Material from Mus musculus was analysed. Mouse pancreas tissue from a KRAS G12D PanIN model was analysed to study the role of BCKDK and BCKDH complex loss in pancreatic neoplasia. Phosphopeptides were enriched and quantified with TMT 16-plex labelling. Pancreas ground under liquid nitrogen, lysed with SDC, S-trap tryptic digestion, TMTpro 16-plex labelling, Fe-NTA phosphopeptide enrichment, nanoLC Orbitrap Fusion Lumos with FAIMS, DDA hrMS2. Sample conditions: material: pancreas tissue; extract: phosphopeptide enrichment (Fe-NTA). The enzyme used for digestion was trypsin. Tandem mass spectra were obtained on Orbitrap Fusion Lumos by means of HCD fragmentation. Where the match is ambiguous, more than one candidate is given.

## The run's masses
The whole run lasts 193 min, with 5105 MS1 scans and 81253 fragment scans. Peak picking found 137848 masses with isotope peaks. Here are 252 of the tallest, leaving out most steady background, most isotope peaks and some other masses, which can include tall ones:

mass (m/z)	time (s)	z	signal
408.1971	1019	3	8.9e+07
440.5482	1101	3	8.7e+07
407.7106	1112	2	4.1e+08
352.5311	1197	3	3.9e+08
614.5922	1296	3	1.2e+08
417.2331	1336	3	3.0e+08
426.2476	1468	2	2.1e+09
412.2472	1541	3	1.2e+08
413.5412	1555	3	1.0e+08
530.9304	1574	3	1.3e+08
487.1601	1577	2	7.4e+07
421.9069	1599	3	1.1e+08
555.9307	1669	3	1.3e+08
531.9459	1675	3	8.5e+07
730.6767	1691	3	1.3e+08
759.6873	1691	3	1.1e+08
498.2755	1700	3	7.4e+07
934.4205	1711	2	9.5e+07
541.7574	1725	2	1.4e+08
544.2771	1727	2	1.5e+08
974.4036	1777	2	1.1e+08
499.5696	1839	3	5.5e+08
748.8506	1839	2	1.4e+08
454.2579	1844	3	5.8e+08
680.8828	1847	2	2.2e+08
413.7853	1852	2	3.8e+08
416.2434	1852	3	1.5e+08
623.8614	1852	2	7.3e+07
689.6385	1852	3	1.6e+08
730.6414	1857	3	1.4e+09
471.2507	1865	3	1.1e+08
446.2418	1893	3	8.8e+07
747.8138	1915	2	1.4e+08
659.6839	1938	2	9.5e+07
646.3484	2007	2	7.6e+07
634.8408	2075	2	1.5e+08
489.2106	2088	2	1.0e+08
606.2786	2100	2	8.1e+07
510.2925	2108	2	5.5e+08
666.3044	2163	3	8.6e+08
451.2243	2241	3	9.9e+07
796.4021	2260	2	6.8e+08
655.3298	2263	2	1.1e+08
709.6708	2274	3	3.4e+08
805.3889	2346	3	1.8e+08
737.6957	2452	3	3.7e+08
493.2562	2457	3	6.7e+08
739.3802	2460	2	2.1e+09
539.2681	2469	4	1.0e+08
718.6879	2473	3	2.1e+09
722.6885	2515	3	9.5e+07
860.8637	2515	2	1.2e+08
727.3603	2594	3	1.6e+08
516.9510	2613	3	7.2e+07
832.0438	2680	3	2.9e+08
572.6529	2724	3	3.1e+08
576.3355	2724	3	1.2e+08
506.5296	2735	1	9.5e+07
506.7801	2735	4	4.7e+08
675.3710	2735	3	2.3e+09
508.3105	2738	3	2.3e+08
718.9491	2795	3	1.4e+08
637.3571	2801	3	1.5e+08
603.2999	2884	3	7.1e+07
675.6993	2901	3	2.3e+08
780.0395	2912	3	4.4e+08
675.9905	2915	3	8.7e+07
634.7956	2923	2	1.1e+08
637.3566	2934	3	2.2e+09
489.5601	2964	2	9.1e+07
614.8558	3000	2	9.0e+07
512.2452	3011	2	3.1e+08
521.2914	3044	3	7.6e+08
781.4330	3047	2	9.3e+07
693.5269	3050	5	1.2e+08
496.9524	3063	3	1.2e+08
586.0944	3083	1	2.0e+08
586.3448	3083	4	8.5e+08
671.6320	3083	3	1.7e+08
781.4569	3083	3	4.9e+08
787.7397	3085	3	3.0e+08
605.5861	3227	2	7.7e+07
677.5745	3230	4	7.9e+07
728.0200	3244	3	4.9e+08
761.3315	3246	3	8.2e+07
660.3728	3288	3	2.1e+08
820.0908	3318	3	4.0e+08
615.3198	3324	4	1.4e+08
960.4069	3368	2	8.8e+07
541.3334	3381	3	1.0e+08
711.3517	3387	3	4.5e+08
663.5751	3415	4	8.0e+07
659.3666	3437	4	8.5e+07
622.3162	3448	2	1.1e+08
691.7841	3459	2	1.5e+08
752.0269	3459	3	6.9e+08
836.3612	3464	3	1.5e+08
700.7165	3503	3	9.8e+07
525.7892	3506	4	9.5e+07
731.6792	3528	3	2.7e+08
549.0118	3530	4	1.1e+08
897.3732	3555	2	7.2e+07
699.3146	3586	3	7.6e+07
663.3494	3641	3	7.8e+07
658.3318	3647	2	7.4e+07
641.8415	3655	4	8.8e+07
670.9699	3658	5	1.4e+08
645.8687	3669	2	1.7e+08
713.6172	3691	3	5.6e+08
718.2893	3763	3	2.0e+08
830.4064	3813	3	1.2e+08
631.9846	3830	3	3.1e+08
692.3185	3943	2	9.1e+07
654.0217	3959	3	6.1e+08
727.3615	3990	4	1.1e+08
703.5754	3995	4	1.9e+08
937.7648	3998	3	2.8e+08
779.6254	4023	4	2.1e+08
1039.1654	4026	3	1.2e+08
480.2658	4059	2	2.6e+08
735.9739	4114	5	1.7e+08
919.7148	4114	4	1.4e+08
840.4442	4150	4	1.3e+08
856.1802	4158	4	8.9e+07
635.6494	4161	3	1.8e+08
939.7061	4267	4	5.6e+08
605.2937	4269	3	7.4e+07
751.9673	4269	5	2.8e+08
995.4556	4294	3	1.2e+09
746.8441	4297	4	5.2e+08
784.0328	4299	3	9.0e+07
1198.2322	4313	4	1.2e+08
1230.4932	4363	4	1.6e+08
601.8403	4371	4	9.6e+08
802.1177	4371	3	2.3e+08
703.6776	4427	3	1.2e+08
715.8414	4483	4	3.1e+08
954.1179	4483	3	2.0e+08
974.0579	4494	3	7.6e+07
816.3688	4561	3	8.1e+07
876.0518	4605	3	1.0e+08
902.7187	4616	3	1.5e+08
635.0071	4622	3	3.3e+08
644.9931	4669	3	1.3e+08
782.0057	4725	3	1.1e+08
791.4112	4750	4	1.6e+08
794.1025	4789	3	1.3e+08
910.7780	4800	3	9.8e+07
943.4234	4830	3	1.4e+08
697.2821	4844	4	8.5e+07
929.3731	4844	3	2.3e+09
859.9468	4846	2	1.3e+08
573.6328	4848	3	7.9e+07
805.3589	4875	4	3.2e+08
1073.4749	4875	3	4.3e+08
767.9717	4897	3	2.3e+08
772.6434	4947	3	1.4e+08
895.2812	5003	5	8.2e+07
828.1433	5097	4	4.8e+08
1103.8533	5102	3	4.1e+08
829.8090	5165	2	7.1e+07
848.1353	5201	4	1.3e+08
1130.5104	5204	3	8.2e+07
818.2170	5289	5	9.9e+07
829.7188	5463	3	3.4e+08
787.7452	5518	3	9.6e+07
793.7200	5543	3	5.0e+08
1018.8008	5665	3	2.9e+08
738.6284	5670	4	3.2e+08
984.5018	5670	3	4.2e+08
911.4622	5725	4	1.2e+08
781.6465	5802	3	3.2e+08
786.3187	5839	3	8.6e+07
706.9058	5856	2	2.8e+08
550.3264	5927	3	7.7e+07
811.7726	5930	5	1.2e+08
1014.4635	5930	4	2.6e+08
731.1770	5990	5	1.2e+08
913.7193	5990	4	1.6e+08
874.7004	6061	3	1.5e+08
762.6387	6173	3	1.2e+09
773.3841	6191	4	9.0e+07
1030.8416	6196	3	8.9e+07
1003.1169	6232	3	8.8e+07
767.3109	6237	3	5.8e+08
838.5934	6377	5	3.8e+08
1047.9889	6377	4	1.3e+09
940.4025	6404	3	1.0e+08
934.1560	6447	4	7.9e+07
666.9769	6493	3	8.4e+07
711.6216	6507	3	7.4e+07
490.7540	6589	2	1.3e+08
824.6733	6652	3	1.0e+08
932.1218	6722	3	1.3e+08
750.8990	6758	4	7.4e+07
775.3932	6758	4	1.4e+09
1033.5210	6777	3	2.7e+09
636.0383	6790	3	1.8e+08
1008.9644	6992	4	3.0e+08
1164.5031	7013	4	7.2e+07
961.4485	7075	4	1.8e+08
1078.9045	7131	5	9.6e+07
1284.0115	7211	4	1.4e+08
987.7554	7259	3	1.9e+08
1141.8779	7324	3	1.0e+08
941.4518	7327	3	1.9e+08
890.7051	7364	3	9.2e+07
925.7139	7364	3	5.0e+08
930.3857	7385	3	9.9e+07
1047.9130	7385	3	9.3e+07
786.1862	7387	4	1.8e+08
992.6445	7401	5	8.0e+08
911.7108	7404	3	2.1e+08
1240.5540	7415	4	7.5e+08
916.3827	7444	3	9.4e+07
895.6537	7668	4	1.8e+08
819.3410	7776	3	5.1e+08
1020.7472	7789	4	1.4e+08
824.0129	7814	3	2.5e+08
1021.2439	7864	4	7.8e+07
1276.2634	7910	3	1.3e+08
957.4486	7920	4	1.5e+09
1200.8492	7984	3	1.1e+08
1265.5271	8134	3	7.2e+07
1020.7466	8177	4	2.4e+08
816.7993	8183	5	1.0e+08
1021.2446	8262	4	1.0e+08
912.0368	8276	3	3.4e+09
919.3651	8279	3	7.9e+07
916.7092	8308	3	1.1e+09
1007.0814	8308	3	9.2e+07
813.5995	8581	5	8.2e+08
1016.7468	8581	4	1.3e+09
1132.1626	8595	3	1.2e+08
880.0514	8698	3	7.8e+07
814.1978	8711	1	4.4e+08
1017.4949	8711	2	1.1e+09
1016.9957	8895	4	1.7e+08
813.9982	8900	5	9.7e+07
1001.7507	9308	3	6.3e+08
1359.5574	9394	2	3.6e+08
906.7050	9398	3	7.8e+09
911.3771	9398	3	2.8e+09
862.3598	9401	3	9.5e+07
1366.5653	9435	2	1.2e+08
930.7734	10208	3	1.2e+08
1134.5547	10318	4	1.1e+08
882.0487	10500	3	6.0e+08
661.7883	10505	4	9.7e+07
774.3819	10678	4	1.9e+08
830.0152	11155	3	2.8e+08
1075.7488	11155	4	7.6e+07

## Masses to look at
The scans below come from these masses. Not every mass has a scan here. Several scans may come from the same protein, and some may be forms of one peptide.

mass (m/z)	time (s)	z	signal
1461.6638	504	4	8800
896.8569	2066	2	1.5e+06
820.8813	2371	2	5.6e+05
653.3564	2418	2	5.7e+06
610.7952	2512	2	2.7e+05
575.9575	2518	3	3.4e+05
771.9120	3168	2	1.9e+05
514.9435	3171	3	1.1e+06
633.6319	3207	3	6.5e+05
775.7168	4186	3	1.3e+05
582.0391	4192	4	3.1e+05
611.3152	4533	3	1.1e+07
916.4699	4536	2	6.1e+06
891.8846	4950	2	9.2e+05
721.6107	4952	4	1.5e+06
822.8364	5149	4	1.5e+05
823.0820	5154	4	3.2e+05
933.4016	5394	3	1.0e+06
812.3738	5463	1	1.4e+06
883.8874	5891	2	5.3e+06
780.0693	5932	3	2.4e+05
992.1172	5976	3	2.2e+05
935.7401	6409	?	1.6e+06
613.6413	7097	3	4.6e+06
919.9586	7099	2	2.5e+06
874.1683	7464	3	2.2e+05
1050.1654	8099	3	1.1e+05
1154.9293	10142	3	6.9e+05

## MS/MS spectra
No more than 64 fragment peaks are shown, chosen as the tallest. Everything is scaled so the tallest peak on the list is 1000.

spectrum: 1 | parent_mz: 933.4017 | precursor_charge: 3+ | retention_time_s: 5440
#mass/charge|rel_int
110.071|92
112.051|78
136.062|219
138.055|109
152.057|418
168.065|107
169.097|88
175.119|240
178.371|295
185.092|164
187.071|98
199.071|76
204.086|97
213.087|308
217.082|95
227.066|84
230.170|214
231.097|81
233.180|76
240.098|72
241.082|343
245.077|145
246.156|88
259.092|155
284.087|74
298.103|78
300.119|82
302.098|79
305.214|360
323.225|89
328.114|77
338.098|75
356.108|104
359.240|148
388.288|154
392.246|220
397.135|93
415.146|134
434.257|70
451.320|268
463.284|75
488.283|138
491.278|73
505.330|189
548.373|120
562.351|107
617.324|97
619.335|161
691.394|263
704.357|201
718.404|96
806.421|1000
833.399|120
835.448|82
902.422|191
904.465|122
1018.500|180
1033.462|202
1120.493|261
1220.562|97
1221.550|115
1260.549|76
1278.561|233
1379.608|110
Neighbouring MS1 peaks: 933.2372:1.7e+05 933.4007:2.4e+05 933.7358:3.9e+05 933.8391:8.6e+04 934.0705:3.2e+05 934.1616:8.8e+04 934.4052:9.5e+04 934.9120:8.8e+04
Assignments:
175.119: y(1)
185.092: int. DP-28
187.071: int. GE
199.071: int. DT-18
213.087: int. DP
217.082: int. DT
227.066: int. ED-18
231.097: int. EE-28
241.082: int. EE-18
245.077: int. ED
246.156: y(2)
259.092: int. EE
284.087: int. GED-18
300.119: int. PDS
302.098: int. GED
305.214: whole tag
328.114: int. DPD
359.240: y(3)
392.246: b(1)
415.146: int. DPDS
488.283: y(4)
505.330: b(2)
562.351: b(3)
617.324: y(5)
691.394: b(4)
704.357: y(6)
806.421: b(5)
833.399: y(7)
902.422: y(8)-98
1018.500: b(7)
1033.462: y(9)-98
1120.493: y(10)-98
1220.562: b(9)
1221.550: y(11)-98
1278.561: y(12)-98
1379.608: y(13)-98
Suggested sequence: [TMTpro]-SLGEDPDSDTTGTSMS[Phospho]ESEELAR
Confidence: almost certain
Alternatives: none in contention
Protein: Opioid growth factor receptor (Ogfr, Q99PG2)

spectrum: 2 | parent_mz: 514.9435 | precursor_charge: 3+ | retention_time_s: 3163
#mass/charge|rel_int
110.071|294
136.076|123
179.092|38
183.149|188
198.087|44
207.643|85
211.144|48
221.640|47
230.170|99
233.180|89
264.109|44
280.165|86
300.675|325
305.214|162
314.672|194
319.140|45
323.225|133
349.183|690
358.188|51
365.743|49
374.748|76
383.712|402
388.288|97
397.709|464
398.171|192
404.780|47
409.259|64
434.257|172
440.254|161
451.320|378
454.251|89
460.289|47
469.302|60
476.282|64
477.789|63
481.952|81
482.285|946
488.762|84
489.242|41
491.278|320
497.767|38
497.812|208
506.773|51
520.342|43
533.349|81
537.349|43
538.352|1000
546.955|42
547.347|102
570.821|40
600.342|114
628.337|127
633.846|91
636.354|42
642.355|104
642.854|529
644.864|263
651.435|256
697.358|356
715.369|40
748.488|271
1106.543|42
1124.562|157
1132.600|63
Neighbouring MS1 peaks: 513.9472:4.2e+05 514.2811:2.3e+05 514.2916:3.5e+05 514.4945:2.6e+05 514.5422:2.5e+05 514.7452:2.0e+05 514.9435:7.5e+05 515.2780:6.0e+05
Assignments:
110.071: H immonium
183.149: int. PL-28
211.144: int. PL
305.214: whole tag
314.672: b(3)^2
349.183: b(4)-98^2
365.743: y(4)-18^2
374.748: y(4)^2
397.709: b(5)-98^2
398.171: b(4)^2
409.259: y(5)-98^2
434.257: b(1)
451.320: y(1)
454.251: b(6)-98^2
477.789: y(6)-98^2
482.285: parent-98^3
491.278: b(2)
497.767: b(7)-98^2
520.342: y(2)-18
538.352: y(2)
600.342: a(3)
628.337: b(3)
651.435: y(3)
697.358: b(4)-98
748.488: y(4)
Suggested sequence: [TMTpro]-EGHS[Phospho]PLSK[TMTpro]
Confidence: almost certain
Alternatives: none in contention
Protein: Proliferation marker protein Ki-67 (Mki67, E9PVX6)

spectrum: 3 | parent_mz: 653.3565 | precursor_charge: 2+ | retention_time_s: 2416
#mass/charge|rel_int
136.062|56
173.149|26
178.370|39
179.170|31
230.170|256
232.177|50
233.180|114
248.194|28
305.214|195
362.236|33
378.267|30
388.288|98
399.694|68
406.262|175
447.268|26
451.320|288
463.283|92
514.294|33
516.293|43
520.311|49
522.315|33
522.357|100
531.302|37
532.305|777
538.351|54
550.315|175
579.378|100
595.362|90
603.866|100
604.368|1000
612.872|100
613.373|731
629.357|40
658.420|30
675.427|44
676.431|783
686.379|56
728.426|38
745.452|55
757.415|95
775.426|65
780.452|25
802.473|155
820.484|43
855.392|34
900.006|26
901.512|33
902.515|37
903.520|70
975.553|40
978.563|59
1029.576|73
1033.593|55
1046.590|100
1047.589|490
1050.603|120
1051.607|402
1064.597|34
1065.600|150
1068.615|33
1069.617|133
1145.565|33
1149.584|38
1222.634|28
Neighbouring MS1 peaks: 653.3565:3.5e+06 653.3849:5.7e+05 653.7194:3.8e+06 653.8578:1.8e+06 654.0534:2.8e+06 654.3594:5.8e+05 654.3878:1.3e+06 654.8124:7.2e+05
Assignments:
305.214: whole tag
378.267: a(1)
406.262: b(1)
451.320: y(1)
463.283: b(2)
522.357: y(2)
532.305: b(3)-98
579.378: y(3)
604.368: parent-98^2
629.357: b(4)-98
658.420: y(4)-18
676.431: y(4)
686.379: b(5)-98
745.452: y(5)-98
757.415: b(6)-98
802.473: y(6)-98
855.392: b(6)
Suggested sequence: [TMTpro]-TGS[Phospho]PGAK[TMTpro]
Confidence: almost certain
Alternatives: none in contention
Protein: Interferon-induced 35 kDa protein homolog (Ifi35, Q9D8C4)

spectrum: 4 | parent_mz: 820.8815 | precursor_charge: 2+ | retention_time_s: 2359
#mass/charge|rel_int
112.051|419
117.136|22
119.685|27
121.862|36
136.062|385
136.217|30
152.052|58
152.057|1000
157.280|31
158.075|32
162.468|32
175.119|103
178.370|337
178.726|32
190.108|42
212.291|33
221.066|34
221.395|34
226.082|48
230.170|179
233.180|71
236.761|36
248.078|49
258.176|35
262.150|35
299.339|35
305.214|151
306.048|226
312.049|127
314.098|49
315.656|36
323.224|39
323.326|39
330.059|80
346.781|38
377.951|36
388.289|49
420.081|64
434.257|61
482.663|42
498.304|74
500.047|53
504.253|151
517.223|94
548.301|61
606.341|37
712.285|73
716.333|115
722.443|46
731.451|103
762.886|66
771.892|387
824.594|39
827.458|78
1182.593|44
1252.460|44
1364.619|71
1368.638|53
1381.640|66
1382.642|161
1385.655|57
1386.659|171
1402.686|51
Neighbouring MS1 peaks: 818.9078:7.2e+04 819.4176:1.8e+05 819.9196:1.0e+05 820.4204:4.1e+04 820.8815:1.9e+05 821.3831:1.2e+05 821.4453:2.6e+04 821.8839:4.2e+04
Assignments:
175.119: y(1)
262.150: y(2)
305.214: whole tag
434.257: b(1)
504.253: y(4)
548.301: b(2)
716.333: y(6)
771.892: parent-98^2
827.458: b(5)-98
Suggested sequence: [TMTpro]-ENPVT[Phospho]PDQNSR
Confidence: almost certain
Alternatives: none in contention
Protein: Proliferation marker protein Ki-67 (Mki67, E9PVX6)

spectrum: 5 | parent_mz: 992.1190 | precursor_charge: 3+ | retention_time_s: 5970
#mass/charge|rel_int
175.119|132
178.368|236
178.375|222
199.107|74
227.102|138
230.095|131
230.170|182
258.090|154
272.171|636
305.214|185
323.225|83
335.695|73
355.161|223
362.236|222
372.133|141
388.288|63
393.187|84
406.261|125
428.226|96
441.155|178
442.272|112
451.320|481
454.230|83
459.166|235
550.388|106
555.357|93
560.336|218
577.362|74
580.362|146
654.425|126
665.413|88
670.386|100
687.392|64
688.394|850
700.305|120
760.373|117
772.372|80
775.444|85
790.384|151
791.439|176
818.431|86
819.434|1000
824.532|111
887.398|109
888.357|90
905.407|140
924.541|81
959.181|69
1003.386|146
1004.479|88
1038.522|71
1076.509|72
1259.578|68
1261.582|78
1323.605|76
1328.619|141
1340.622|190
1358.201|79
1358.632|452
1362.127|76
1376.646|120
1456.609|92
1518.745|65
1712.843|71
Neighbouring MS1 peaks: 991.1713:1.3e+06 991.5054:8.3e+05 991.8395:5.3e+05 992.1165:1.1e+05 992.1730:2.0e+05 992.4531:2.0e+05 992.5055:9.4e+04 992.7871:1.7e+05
Assignments:
175.119: y(1)
199.107: int. PT
227.102: int. PE
230.095: int. PC[Carbamidomethyl]-28
258.090: int. PC[Carbamidomethyl]
272.171: y(2)
305.214: whole tag
355.161: int. QPE
362.236: b(1)
372.133: int. PC[Carbamidomethyl]N
428.226: y(4)-98
454.230: int. PEQV
459.166: int. PC[Carbamidomethyl]NS
560.336: b(3)
670.386: b(4)-18
688.394: b(4)
700.305: int. PC[Carbamidomethyl]NSLQ
790.384: y(7)-98
791.439: a(5)
819.434: b(5)
888.357: y(7)
905.407: y(8)-98
1003.386: y(8)
1004.479: y(9)-98
1076.509: b(7)
1259.578: b(9)-18
1261.582: y(11)-98
1358.632: y(12)-98
1456.609: y(12)
1518.745: b(11)
Suggested sequence: [TMTpro]-GPTQMPC[Carbamidomethyl]NSLQPEQVDSFQSS[Phospho]PR
Confidence: almost certain
Alternatives: none in contention
Protein: Proliferation marker protein Ki-67 (Mki67, E9PVX6)

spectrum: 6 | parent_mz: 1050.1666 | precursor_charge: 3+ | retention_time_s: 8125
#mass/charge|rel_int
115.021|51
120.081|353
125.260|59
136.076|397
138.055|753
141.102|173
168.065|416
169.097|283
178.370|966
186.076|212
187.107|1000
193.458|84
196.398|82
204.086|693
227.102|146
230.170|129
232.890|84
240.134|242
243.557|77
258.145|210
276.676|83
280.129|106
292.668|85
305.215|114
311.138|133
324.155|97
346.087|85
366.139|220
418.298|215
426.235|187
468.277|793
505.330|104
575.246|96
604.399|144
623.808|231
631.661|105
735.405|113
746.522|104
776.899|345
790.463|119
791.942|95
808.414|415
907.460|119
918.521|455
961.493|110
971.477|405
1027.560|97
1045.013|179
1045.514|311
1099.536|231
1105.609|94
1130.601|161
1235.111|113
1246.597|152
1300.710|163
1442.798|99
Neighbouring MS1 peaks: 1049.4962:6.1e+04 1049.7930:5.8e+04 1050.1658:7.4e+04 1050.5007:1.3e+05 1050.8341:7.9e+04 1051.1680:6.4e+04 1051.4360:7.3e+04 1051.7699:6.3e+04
Assignments:
120.081: F immonium
136.076: Y immonium
169.097: y(2)-18
187.107: y(2)
240.134: y(3)-18
258.145: y(3)
305.215: whole tag
324.155: int. PEP
418.298: b(1)
426.235: y(5)
505.330: b(2)
604.399: b(3)
776.899: b(12)^2
790.463: b(5)
918.521: b(6)
971.477: b(15)^2
1045.013: b(16)^2
1045.514: b(16)^2 13C
1130.601: b(8)
1300.710: b(10)
Suggested sequence: [TMTpro]-LSVGEQPDVAHDPYEFLQS[Phospho]PEPAAPA
Confidence: almost certain
Alternatives: none in contention
Protein: Bromodomain-containing protein 9 (Brd9, Q3UQU0)

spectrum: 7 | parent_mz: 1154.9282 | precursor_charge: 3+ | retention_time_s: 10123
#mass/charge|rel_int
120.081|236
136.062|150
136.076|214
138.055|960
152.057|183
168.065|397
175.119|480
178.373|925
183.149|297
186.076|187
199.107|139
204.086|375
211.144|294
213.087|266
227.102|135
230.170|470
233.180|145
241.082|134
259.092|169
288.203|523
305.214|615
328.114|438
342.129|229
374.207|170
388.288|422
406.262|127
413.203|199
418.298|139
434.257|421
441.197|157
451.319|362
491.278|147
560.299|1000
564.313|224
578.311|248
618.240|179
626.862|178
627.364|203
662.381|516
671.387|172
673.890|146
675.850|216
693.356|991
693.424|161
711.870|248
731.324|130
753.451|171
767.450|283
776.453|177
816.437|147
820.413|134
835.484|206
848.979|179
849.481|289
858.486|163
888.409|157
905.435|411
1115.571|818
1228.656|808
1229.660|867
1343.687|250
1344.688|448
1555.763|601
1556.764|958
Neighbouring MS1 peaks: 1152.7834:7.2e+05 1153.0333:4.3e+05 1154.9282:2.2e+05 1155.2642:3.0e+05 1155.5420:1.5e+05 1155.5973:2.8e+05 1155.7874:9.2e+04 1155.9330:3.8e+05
Assignments:
120.081: F immonium
136.076: Y immonium
175.119: y(1)
183.149: int. PI-28
211.144: int. PI
213.087: int. PD
288.203: y(2)
305.214: whole tag
328.114: int. PDD
342.129: int. PDE
374.207: int. PIY
406.262: a(1)
434.257: b(1)
441.197: int. IPDD
491.278: b(2)
560.299: b(3)-98
564.313: y(4)
618.240: int. PDEFE
626.862: b(6)-98^2
627.364: b(6)-98^2 13C
662.381: b(7)-98^2
675.850: b(6)^2
693.356: y(5)
693.424: int. PYK[TMTpro]
731.324: int. PDEFEL
767.450: b(9)-98^2
816.437: b(9)^2
820.413: b(5)-98
848.979: b(10)-98^2
849.481: b(10)-98^2 13C
888.409: y(7)-17
905.435: y(7)
1115.571: y(9)
1228.656: y(10)
1229.660: y(10) 13C
1343.687: y(11)
1555.763: y(13)
1556.764: y(13) 13C
Suggested sequence: [TMTpro]-EGS[Phospho]PYK[TMTpro]APIYIPDDIPIPDEFELR
Confidence: almost certain
Alternatives: none in contention
Protein: Histone-lysine N-methyltransferase MECOM (Mecom, P14404)

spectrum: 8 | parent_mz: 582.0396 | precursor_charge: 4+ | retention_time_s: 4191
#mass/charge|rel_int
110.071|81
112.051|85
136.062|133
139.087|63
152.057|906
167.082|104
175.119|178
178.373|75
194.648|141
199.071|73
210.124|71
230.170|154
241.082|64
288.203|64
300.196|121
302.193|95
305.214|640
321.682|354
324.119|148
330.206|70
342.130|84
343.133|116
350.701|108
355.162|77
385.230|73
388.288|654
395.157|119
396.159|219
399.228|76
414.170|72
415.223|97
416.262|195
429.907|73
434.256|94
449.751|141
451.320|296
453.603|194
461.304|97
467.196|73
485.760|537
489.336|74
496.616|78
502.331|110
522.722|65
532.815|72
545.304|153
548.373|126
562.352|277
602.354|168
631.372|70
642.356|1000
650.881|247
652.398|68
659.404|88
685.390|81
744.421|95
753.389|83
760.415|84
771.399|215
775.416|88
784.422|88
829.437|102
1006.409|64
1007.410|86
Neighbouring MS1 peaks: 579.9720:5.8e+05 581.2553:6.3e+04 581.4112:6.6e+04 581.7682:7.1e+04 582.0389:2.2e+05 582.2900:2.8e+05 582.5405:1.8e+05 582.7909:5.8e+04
Assignments:
175.119: y(1)
288.203: y(2)
305.214: whole tag
321.682: y(5)^2
355.162: int. PEQ
416.262: y(3)
434.256: y(8)^3
545.304: y(4)
562.352: b(2)
602.354: y(7)^2
631.372: b(3)-98
642.356: y(5)
650.881: y(8)^2
659.404: int. PK[TMTpro]E
685.390: y(9)-98^2
753.389: y(6)-18
760.415: b(4)-98
771.399: y(6)
Suggested sequence: [Acetyl]-SK[TMTpro]S[Phospho]ES[Phospho]PK[TMTpro]EPEQLR
Confidence: highly likely
Alternatives: none in contention
Protein: Heterogeneous nuclear ribonucleoprotein A1 (Hnrnpa1, P49312)

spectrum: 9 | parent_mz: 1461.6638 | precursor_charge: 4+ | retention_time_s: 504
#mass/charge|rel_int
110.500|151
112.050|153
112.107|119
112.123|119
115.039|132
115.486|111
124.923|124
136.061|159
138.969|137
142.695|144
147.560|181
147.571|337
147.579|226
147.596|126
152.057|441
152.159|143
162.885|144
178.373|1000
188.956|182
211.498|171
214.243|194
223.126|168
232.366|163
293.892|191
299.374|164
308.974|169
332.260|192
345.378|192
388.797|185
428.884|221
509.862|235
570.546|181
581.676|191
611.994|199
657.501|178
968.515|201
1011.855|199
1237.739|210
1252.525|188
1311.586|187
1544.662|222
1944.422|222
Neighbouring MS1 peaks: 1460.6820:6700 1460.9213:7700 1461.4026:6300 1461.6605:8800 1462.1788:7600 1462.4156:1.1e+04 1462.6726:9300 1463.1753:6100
Assignments: no ion series assigned
Suggested sequence: not identified

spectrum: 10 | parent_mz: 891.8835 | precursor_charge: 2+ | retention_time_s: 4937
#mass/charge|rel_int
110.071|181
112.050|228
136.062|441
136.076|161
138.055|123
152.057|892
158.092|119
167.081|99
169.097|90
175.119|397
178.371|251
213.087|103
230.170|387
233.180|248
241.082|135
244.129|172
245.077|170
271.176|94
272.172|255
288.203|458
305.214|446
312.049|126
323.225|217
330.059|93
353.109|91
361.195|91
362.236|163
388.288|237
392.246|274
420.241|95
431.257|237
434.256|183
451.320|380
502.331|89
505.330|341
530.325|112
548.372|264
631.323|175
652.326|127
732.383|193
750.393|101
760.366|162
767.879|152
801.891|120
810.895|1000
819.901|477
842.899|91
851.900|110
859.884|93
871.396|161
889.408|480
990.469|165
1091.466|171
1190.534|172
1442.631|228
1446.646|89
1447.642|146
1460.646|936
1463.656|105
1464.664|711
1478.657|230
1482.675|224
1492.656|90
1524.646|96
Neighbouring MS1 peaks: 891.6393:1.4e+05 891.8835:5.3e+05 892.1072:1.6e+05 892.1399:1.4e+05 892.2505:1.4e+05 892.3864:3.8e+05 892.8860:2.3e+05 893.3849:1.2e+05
Assignments:
158.092: y(1)-17
175.119: y(1)
271.176: y(2)-17
288.203: y(2)
305.214: whole tag
362.236: b(1)
431.257: b(2)-98
530.325: b(3)-98
631.323: y(5)-64
732.383: b(5)-98
760.366: y(6)-64
842.899: parent-98^2
859.884: parent-64^2
889.408: y(7)-64
990.469: b(7)-98
1091.466: y(9)-64
1190.534: y(10)-64
Suggested sequence: [TMTpro]-GS[Phospho]VSDEEM[Oxidation]MELR
Confidence: more likely than not
Alternatives: [TMTpro]-GSVS[Phospho]DEEM[Oxidation]MELR [less likely]; [TMTpro]-GSVS[Phospho]DEEMM[Oxidation]ELR [less likely]
Positional isomers that this scan does not fully resolve.
Protein: Plastin-2 (Lcp1, Q61233)

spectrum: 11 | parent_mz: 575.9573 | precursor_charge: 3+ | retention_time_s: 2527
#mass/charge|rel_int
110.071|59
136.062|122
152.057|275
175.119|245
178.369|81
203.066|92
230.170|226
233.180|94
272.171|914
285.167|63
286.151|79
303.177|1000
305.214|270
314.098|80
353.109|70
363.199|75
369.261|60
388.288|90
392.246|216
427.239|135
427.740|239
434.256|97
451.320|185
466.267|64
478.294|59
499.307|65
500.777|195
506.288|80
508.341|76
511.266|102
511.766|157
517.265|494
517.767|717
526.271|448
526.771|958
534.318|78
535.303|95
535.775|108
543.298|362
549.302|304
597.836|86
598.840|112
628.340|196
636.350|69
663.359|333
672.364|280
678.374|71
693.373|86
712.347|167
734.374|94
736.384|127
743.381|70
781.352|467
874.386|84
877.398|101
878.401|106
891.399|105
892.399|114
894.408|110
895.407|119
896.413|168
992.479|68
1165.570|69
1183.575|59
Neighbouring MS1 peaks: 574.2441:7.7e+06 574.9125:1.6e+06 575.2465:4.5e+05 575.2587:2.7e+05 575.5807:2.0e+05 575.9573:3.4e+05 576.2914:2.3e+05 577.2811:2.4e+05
Assignments:
175.119: y(1)
285.167: y(2)-18
286.151: y(2)-17
303.177: y(2)
305.214: whole tag
427.239: y(7)-98^2
466.267: b(7)^2
500.777: b(8)-98^2
534.318: b(3)
543.298: parent-98^3
549.302: b(9)-98^2
628.340: y(5)
663.359: b(11)-98^2
678.374: b(5)
712.347: b(11)^2
Suggested sequence: [TMTpro]-AASSGPRS[Phospho]PLDQR
Confidence: almost certain
Alternatives: none in contention
Protein: Chromodomain-helicase-DNA-binding protein 1 (Chd1, P40201)

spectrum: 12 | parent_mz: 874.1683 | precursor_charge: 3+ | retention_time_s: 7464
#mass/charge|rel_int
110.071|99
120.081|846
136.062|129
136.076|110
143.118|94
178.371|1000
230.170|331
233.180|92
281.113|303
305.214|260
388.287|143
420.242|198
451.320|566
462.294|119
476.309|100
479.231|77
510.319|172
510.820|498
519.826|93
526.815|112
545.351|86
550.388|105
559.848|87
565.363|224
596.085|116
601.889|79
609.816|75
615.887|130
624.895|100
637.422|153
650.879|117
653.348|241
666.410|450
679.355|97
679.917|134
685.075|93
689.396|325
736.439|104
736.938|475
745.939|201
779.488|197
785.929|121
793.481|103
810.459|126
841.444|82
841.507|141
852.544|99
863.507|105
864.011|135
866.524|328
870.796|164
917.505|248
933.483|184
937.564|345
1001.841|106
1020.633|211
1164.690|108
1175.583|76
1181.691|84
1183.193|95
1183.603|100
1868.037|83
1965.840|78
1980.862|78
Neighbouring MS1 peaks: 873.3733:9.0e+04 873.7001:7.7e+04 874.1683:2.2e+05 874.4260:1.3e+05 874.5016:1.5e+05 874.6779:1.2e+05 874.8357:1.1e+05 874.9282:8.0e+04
Assignments:
305.214: whole tag
420.242: b(1)
451.320: y(1)
476.309: b(3)^2
510.820: b(4)-98^2
565.363: y(2)
615.887: b(6)-98^2
666.410: y(3)
679.917: b(7)-98^2
736.938: b(8)-98^2
779.488: y(4)
785.929: b(8)^2
793.481: b(9)-98^2
841.507: parent-98^3
852.544: b(2)
866.524: y(5)
937.564: y(6)
1020.633: b(4)-98
1164.690: y(8)
Suggested sequence: [TMTpro]-DK[TMTpro]VS[Phospho]PLQNLASITNK[TMTpro]
Confidence: almost certain
Alternatives: none in contention
Protein: Histone-lysine N-methyltransferase MECOM (Mecom, P14404)

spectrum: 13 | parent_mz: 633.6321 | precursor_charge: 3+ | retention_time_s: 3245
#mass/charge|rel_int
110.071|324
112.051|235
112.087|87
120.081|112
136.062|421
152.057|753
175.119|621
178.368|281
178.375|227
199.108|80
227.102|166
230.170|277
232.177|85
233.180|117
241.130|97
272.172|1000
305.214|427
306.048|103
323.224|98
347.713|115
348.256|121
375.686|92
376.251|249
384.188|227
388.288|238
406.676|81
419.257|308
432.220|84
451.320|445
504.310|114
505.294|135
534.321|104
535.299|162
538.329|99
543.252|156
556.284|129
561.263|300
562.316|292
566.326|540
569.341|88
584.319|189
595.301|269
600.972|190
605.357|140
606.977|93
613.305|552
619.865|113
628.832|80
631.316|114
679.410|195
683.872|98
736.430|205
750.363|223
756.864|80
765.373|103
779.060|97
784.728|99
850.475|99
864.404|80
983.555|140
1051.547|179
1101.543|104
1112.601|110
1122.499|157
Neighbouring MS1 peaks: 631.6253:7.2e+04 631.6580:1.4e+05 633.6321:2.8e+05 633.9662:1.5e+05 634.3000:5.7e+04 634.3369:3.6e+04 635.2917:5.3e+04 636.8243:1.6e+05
Assignments:
110.071: H immonium
112.087: R-17 immonium
120.081: F immonium
175.119: y(1)
272.172: y(2)
305.214: whole tag
375.686: y(7)-98^2
419.257: b(1)
538.329: a(2)
556.284: y(5)-98
566.326: b(2)
600.972: parent-98^3
613.305: y(6)-98
679.410: b(3)
736.430: b(4)
750.363: y(7)-98
765.373: b(12)-98^2
850.475: b(5)
864.404: y(8)-98
1051.547: b(7)
1122.499: y(11)-98
Suggested sequence: [TMTpro]-NFIGNSNHGSQS[Phospho]PR
Confidence: highly likely
Alternatives: [TMTpro]-NFIGNSNHGS[Phospho]QSPR [less likely]
Positional isomers that this scan does not fully resolve.
Protein: Histone-lysine N-methyltransferase MECOM (Mecom, P14404)

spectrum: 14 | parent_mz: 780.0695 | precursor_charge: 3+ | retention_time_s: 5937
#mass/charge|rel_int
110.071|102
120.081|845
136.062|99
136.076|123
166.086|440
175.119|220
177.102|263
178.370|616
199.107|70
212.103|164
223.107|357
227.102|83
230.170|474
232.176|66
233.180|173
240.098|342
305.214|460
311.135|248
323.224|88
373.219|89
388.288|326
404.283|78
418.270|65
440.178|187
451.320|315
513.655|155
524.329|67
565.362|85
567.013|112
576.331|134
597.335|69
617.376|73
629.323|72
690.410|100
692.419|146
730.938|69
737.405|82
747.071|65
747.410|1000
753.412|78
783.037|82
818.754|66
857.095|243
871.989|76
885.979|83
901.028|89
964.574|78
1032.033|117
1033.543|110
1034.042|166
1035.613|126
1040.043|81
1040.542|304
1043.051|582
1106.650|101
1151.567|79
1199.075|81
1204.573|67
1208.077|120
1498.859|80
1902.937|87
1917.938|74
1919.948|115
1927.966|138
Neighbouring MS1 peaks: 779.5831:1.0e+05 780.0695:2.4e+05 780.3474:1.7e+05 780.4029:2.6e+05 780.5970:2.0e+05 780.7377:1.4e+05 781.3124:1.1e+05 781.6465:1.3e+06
Assignments:
120.081: F immonium
175.119: y(1)
240.098: b(2)-98
305.214: whole tag
311.135: b(3)-98
418.270: y(4)^2
440.178: b(4)-98
690.410: int. DK[TMTpro]AA
747.410: parent-98^3
901.028: y(10)^2
964.574: y(5)
1035.613: y(6)
1106.650: y(7)
Suggested sequence: [Acetyl]-S[Phospho]QAEFDK[TMTpro]AAEEVK[TMTpro]R
Confidence: almost certain
Alternatives: none in contention
Protein: Acyl-CoA-binding protein (Dbi, P31786)

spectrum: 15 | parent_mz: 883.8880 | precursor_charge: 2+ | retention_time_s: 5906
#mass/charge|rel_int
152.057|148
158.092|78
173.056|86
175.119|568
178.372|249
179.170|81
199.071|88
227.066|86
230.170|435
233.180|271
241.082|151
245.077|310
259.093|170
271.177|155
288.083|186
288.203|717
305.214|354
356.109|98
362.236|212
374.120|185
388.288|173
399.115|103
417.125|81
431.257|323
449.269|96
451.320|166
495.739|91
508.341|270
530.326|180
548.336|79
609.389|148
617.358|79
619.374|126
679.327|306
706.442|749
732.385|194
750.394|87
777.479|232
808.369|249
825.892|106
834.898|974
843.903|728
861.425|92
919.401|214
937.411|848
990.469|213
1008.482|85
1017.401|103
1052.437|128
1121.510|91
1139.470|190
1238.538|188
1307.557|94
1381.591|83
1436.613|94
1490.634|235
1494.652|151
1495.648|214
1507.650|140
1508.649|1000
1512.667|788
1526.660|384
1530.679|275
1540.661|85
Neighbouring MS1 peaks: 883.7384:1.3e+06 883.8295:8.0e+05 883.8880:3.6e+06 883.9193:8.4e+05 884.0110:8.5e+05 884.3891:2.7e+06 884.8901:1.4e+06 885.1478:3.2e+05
Assignments:
158.092: y(1)-17
175.119: y(1)
271.177: y(2)-17
288.203: y(2)
305.214: whole tag
356.109: int. DEE-18
362.236: b(1)
374.120: int. DEE
431.257: b(2)-98
530.326: b(3)-98
617.358: b(4)-98
679.327: y(5)
732.385: b(5)-98
808.369: y(6)
834.898: parent-98^2
861.425: b(6)-98
919.401: y(7)-18
937.411: y(7)
990.469: b(7)-98
1052.437: y(8)
1121.510: b(8)-98
1139.470: y(9)
1238.538: y(10)
1307.557: y(11)-98
1381.591: b(10)-98
Suggested sequence: [TMTpro]-GS[Phospho]VSDEEMMELR
Confidence: more likely than not
Alternatives: [TMTpro]-GSVS[Phospho]DEEMMELR [less likely]
Positional isomers that this scan does not fully resolve.
Protein: Plastin-2 (Lcp1, Q61233)

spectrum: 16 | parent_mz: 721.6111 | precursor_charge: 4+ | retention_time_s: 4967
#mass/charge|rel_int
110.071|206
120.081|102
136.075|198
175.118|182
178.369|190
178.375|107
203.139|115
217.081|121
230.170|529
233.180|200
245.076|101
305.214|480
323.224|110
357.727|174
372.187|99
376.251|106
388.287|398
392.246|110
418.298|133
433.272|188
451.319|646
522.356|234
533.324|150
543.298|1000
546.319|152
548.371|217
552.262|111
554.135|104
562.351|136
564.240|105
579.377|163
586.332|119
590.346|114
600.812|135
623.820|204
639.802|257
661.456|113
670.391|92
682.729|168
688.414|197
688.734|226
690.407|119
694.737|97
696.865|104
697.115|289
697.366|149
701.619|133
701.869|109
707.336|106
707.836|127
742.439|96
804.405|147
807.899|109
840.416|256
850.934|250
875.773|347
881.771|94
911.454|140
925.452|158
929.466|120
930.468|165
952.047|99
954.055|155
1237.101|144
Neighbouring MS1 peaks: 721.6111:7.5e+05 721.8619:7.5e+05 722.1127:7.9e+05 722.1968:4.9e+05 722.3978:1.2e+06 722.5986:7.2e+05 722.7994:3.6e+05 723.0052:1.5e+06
Assignments:
136.075: Y immonium
305.214: whole tag
392.246: b(1)
451.319: y(1)
522.356: y(2)
543.298: y(6)^2
564.240: int. DYRE
586.332: b(5)-98^2
600.812: y(7)^2
697.115: parent-98^4
697.366: parent-98^4 13C
807.899: y(11)^2
850.934: b(10)-98^2
Suggested sequence: [TMTpro]-SK[TMTpro]S[Phospho]YDEGLDDYREDAK[TMTpro]
Confidence: highly likely
Alternatives: none in contention
Protein: Rho GTPase-activating protein 21 (Arhgap21, Q6DFV3)

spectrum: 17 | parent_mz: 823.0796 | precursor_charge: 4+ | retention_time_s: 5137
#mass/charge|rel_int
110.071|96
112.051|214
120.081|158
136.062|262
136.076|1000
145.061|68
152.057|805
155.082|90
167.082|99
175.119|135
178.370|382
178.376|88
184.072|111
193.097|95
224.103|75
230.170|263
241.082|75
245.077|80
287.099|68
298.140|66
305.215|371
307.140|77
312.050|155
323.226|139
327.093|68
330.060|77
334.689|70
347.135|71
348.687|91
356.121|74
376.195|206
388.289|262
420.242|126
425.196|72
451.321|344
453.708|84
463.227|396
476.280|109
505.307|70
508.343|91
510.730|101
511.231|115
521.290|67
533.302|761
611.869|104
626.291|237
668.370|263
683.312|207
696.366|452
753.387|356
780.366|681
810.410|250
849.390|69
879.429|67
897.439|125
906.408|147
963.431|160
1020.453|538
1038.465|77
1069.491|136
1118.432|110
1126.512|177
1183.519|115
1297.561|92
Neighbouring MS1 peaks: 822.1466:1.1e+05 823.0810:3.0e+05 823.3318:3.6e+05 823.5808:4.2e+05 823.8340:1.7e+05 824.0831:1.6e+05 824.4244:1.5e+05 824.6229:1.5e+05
Assignments:
120.081: F immonium
136.076: Y immonium
145.061: int. GS
155.082: int. PG
175.119: y(1)
287.099: int. GND
305.215: whole tag
376.195: y(4)
425.196: y(9)-98^2
453.708: y(10)-98^2
463.227: y(5)
476.280: b(3)
505.307: a(4)
510.730: y(12)-98^2
511.231: y(12)-98^2 13C
533.302: b(4)
626.291: y(6)
668.370: a(5)
683.312: y(7)
696.366: b(5)
753.387: b(6)
780.366: y(8)
810.410: b(7)
849.390: y(9)-98
879.429: b(8)-18
897.439: b(8)
906.408: y(10)-98
963.431: y(11)-98
1020.453: y(12)-98
1069.491: b(10)
1118.432: y(12)
1126.512: b(11)
1183.519: y(13)-98
1297.561: y(15)-98
Suggested sequence: [TMTpro]-GGGGYGGSGDGYN[Deamidated]GFGNDGGYGGGS[Phospho]PGYSGGSR
Confidence: more likely than not
Alternatives: [TMTpro]-GGGGYGGSGDGYNGFGN[Deamidated]DGGYGGGS[Phospho]PGYSGGSR [less likely]
Protein: a variant or close relative of Heterogeneous nuclear ribonucleoprotein A1 (Hnrnpa1, P49312)

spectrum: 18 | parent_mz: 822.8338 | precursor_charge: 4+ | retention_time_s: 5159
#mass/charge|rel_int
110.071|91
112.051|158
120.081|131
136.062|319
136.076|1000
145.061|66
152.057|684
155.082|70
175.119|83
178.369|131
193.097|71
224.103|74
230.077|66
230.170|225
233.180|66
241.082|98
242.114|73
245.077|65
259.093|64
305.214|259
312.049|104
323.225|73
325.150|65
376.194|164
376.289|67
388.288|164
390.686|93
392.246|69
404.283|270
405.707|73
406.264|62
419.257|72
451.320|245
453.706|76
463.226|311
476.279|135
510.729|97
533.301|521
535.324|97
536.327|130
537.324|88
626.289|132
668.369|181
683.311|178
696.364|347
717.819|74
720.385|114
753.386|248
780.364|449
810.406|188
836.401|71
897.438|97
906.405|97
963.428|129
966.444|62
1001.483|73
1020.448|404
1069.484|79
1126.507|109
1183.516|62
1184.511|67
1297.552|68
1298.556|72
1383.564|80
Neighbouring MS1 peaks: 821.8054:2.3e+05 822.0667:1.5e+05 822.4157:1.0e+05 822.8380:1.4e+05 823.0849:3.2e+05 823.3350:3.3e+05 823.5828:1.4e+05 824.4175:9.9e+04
Assignments:
120.081: F immonium
136.076: Y immonium
145.061: int. GS
155.082: int. PG
175.119: y(1)
230.077: int. ND
305.214: whole tag
376.194: y(4)
390.686: y(8)^2
419.257: b(2)
453.706: y(10)-98^2
463.226: y(5)
476.279: b(3)
510.729: y(12)-98^2
533.301: b(4)
626.289: y(6)
668.369: a(5)
683.311: y(7)
696.364: b(5)
753.386: b(6)
780.364: y(8)
810.406: b(7)
897.438: b(8)
906.405: y(10)-98
963.428: y(11)-98
1020.448: y(12)-98
1069.484: b(10)
1126.507: b(11)
1183.516: y(13)-98
1184.511: y(13)-98 13C
1297.552: y(15)-98
1298.556: y(15)-98 13C
Suggested sequence: [TMTpro]-GGGGYGGSGDGYNGFGNDGGYGGGS[Phospho]PGYSGGSR
Confidence: almost certain
Alternatives: none in contention
Protein: a variant or close relative of Heterogeneous nuclear ribonucleoprotein A1 (Hnrnpa1, P49312)

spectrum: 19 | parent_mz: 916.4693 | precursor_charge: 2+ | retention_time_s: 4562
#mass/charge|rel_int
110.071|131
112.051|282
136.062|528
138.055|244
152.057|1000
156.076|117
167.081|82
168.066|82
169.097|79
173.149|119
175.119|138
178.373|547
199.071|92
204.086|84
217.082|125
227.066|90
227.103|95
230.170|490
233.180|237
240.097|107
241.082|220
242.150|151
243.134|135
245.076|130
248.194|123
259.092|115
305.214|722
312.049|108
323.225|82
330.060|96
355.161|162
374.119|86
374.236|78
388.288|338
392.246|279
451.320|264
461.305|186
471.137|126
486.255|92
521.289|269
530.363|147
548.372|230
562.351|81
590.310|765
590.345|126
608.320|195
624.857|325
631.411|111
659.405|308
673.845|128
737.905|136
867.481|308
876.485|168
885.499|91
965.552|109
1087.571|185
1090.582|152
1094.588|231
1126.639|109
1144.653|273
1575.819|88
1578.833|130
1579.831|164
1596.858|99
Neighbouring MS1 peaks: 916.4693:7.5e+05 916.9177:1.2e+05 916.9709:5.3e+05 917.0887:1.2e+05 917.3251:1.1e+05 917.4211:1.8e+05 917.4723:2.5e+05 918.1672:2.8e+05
Assignments:
242.150: y(2)-18
243.134: y(2)-17
305.214: whole tag
355.161: int. PEQ
392.246: b(1)
486.255: y(4)
521.289: b(2)
590.310: b(3)-98
624.857: b(6)-98^2
659.405: int. PK[TMTpro]E
673.845: b(6)^2
737.905: b(8)-98^2
867.481: parent-98^2
885.499: int. PK[TMTpro]EPE
1126.639: y(7)-18
1144.653: y(7)
Suggested sequence: [TMTpro]-SES[Phospho]PK[TMTpro]EPEQL
Confidence: almost certain
Alternatives: none in contention
Protein: Heterogeneous nuclear ribonucleoprotein A1 (Hnrnpa1, P49312)

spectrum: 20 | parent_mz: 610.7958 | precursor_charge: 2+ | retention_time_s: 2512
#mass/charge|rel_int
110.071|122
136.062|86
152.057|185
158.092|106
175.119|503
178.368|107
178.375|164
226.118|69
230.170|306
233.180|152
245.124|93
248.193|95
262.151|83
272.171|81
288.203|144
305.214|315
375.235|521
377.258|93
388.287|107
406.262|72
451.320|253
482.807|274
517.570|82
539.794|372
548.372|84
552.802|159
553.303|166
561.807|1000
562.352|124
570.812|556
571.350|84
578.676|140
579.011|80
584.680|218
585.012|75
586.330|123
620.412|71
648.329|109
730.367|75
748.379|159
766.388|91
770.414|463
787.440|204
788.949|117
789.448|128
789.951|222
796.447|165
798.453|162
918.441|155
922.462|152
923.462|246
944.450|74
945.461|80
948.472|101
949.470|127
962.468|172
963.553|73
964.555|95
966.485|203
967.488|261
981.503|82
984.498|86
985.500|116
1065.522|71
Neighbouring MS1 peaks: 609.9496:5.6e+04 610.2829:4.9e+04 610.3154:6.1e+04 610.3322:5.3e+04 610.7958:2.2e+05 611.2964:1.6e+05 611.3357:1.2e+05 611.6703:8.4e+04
Assignments:
158.092: y(1)-17
175.119: y(1)
245.124: y(2)-17
262.151: y(2)
305.214: whole tag
375.235: y(3)
406.262: b(1)
561.807: parent-98^2
648.329: y(6)
748.379: b(5)-98
Suggested sequence: [TMTpro]-TS[Phospho]ASDLSR
Confidence: highly likely
Alternatives: none in contention
Protein: Rho GTPase-activating protein 21 (Arhgap21, Q6DFV3)

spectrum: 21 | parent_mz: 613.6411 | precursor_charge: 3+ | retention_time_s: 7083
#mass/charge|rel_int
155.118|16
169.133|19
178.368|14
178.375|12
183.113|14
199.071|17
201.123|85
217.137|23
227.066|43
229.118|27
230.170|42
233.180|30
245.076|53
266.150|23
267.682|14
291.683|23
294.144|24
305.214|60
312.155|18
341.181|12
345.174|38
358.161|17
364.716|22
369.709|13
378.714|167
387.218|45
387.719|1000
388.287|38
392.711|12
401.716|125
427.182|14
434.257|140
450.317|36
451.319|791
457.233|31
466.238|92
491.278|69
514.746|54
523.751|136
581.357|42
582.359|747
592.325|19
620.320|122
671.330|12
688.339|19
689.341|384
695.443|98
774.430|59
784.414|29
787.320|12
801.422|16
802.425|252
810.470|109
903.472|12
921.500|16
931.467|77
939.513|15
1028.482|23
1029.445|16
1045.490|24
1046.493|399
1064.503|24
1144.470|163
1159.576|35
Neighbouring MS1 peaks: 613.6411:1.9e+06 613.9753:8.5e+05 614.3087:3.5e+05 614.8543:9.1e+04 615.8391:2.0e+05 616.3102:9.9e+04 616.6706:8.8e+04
Assignments:
201.123: int. DL-28
227.066: int. ED-18
229.118: int. DL
245.076: int. ED
291.683: y(2)^2
305.214: whole tag
358.161: int. LED
434.257: b(1)
451.319: y(1)
491.278: b(2)
582.359: y(2)
592.325: a(3)
620.320: b(3)
689.341: b(4)-98
695.443: y(3)
787.320: b(4)
802.425: b(5)-98
810.470: y(4)
921.500: y(5)-18
931.467: b(6)-98
939.513: y(5)
1029.445: b(6)
1046.493: b(7)-98
1144.470: b(7)
1159.576: b(8)-98
Suggested sequence: [TMTpro]-EGES[Phospho]LEDLMK[TMTpro]
Confidence: almost certain
Alternatives: none in contention
Protein: Plastin-2 (Lcp1, Q61233)

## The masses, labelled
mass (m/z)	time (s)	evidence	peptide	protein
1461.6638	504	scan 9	no label	-
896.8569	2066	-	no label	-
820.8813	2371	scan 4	[TMTpro]-ENPVT[Phospho]PDQNSR	Mki67
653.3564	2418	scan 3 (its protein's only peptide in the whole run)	[TMTpro]-TGS[Phospho]PGAK[TMTpro]	Ifi35 (rests on one peptide)
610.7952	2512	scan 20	[TMTpro]-TS[Phospho]ASDLSR	Arhgap21
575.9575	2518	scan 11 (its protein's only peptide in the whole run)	[TMTpro]-AASSGPRS[Phospho]PLDQR	Chd1 (rests on one peptide)
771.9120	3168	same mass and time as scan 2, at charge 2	[TMTpro]-EGHS[Phospho]PLSK[TMTpro]	Mki67
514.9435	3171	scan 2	[TMTpro]-EGHS[Phospho]PLSK[TMTpro]	Mki67
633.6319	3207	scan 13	[TMTpro]-NFIGNSNHGSQS[Phospho]PR (site uncertain)	Mecom
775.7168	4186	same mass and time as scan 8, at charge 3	[Acetyl]-SK[TMTpro]S[Phospho]ES[Phospho]PK[TMTpro]EPEQLR	Hnrnpa1
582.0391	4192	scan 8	[Acetyl]-SK[TMTpro]S[Phospho]ES[Phospho]PK[TMTpro]EPEQLR	Hnrnpa1
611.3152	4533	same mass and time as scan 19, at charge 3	[TMTpro]-SES[Phospho]PK[TMTpro]EPEQL	Hnrnpa1
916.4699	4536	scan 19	[TMTpro]-SES[Phospho]PK[TMTpro]EPEQL	Hnrnpa1
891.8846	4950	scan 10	[TMTpro]-GS[Phospho]VSDEEM[Oxidation]MELR (site uncertain)	Lcp1
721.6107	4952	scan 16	[TMTpro]-SK[TMTpro]S[Phospho]YDEGLDDYREDAK[TMTpro]	Arhgap21
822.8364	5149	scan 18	[TMTpro]-GGGGYGGSGDGYNGFGNDGGYGGGS[Phospho]PGYSGGSR	a variant or close relative of Hnrnpa1
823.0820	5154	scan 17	[TMTpro]-GGGGYGGSGDGYN[Deamidated]GFGNDGGYGGGS[Phospho]PGYSGGSR (uncertain)	a variant or close relative of Hnrnpa1
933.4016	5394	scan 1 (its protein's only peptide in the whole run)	[TMTpro]-SLGEDPDSDTTGTSMS[Phospho]ESEELAR	Ogfr (rests on one peptide)
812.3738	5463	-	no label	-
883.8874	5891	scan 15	[TMTpro]-GS[Phospho]VSDEEMMELR (site uncertain)	Lcp1
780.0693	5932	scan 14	[Acetyl]-S[Phospho]QAEFDK[TMTpro]AAEEVK[TMTpro]R	Dbi
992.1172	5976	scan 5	[TMTpro]-GPTQMPC[Carbamidomethyl]NSLQPEQVDSFQSS[Phospho]PR	Mki67
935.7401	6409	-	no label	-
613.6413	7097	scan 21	[TMTpro]-EGES[Phospho]LEDLMK[TMTpro]	Lcp1
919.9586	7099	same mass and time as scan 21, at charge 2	[TMTpro]-EGES[Phospho]LEDLMK[TMTpro]	Lcp1
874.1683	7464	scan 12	[TMTpro]-DK[TMTpro]VS[Phospho]PLQNLASITNK[TMTpro]	Mecom
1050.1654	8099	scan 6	[TMTpro]-LSVGEQPDVAHDPYEFLQS[Phospho]PEPAAPA	Brd9
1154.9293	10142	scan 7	[TMTpro]-EGS[Phospho]PYK[TMTpro]APIYIPDDIPIPDEFELR	Mecom

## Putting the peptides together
- Scans 2, 4 and 5: 3 peptides of Proliferation marker protein Ki-67 (Mki67, E9PVX6). These scans cover residues 2330-2337, 2760-2782 and 3017-3027 of its 3177 residues.
- Scans 7, 12 and 13: 3 peptides of Histone-lysine N-methyltransferase MECOM (Mecom, P14404). These scans cover residues 62-85, 623-637 and 1030-1043 of its 1232 residues.
- Scans 8, 17, 18 and 19: 3 peptides of Heterogeneous nuclear ribonucleoprotein A1 (Hnrnpa1, P49312) or of its close relatives.
- Scans 10, 15 and 21: 2 peptides of Plastin-2 (Lcp1, Q61233). These scans cover residues 4-15 and 254-263 of its 627 residues.
- Scans 16 and 20: 2 peptides of Rho GTPase-activating protein 21 (Arhgap21, Q6DFV3). These scans cover residues 873-888 and 1847-1854 of its 1945 residues.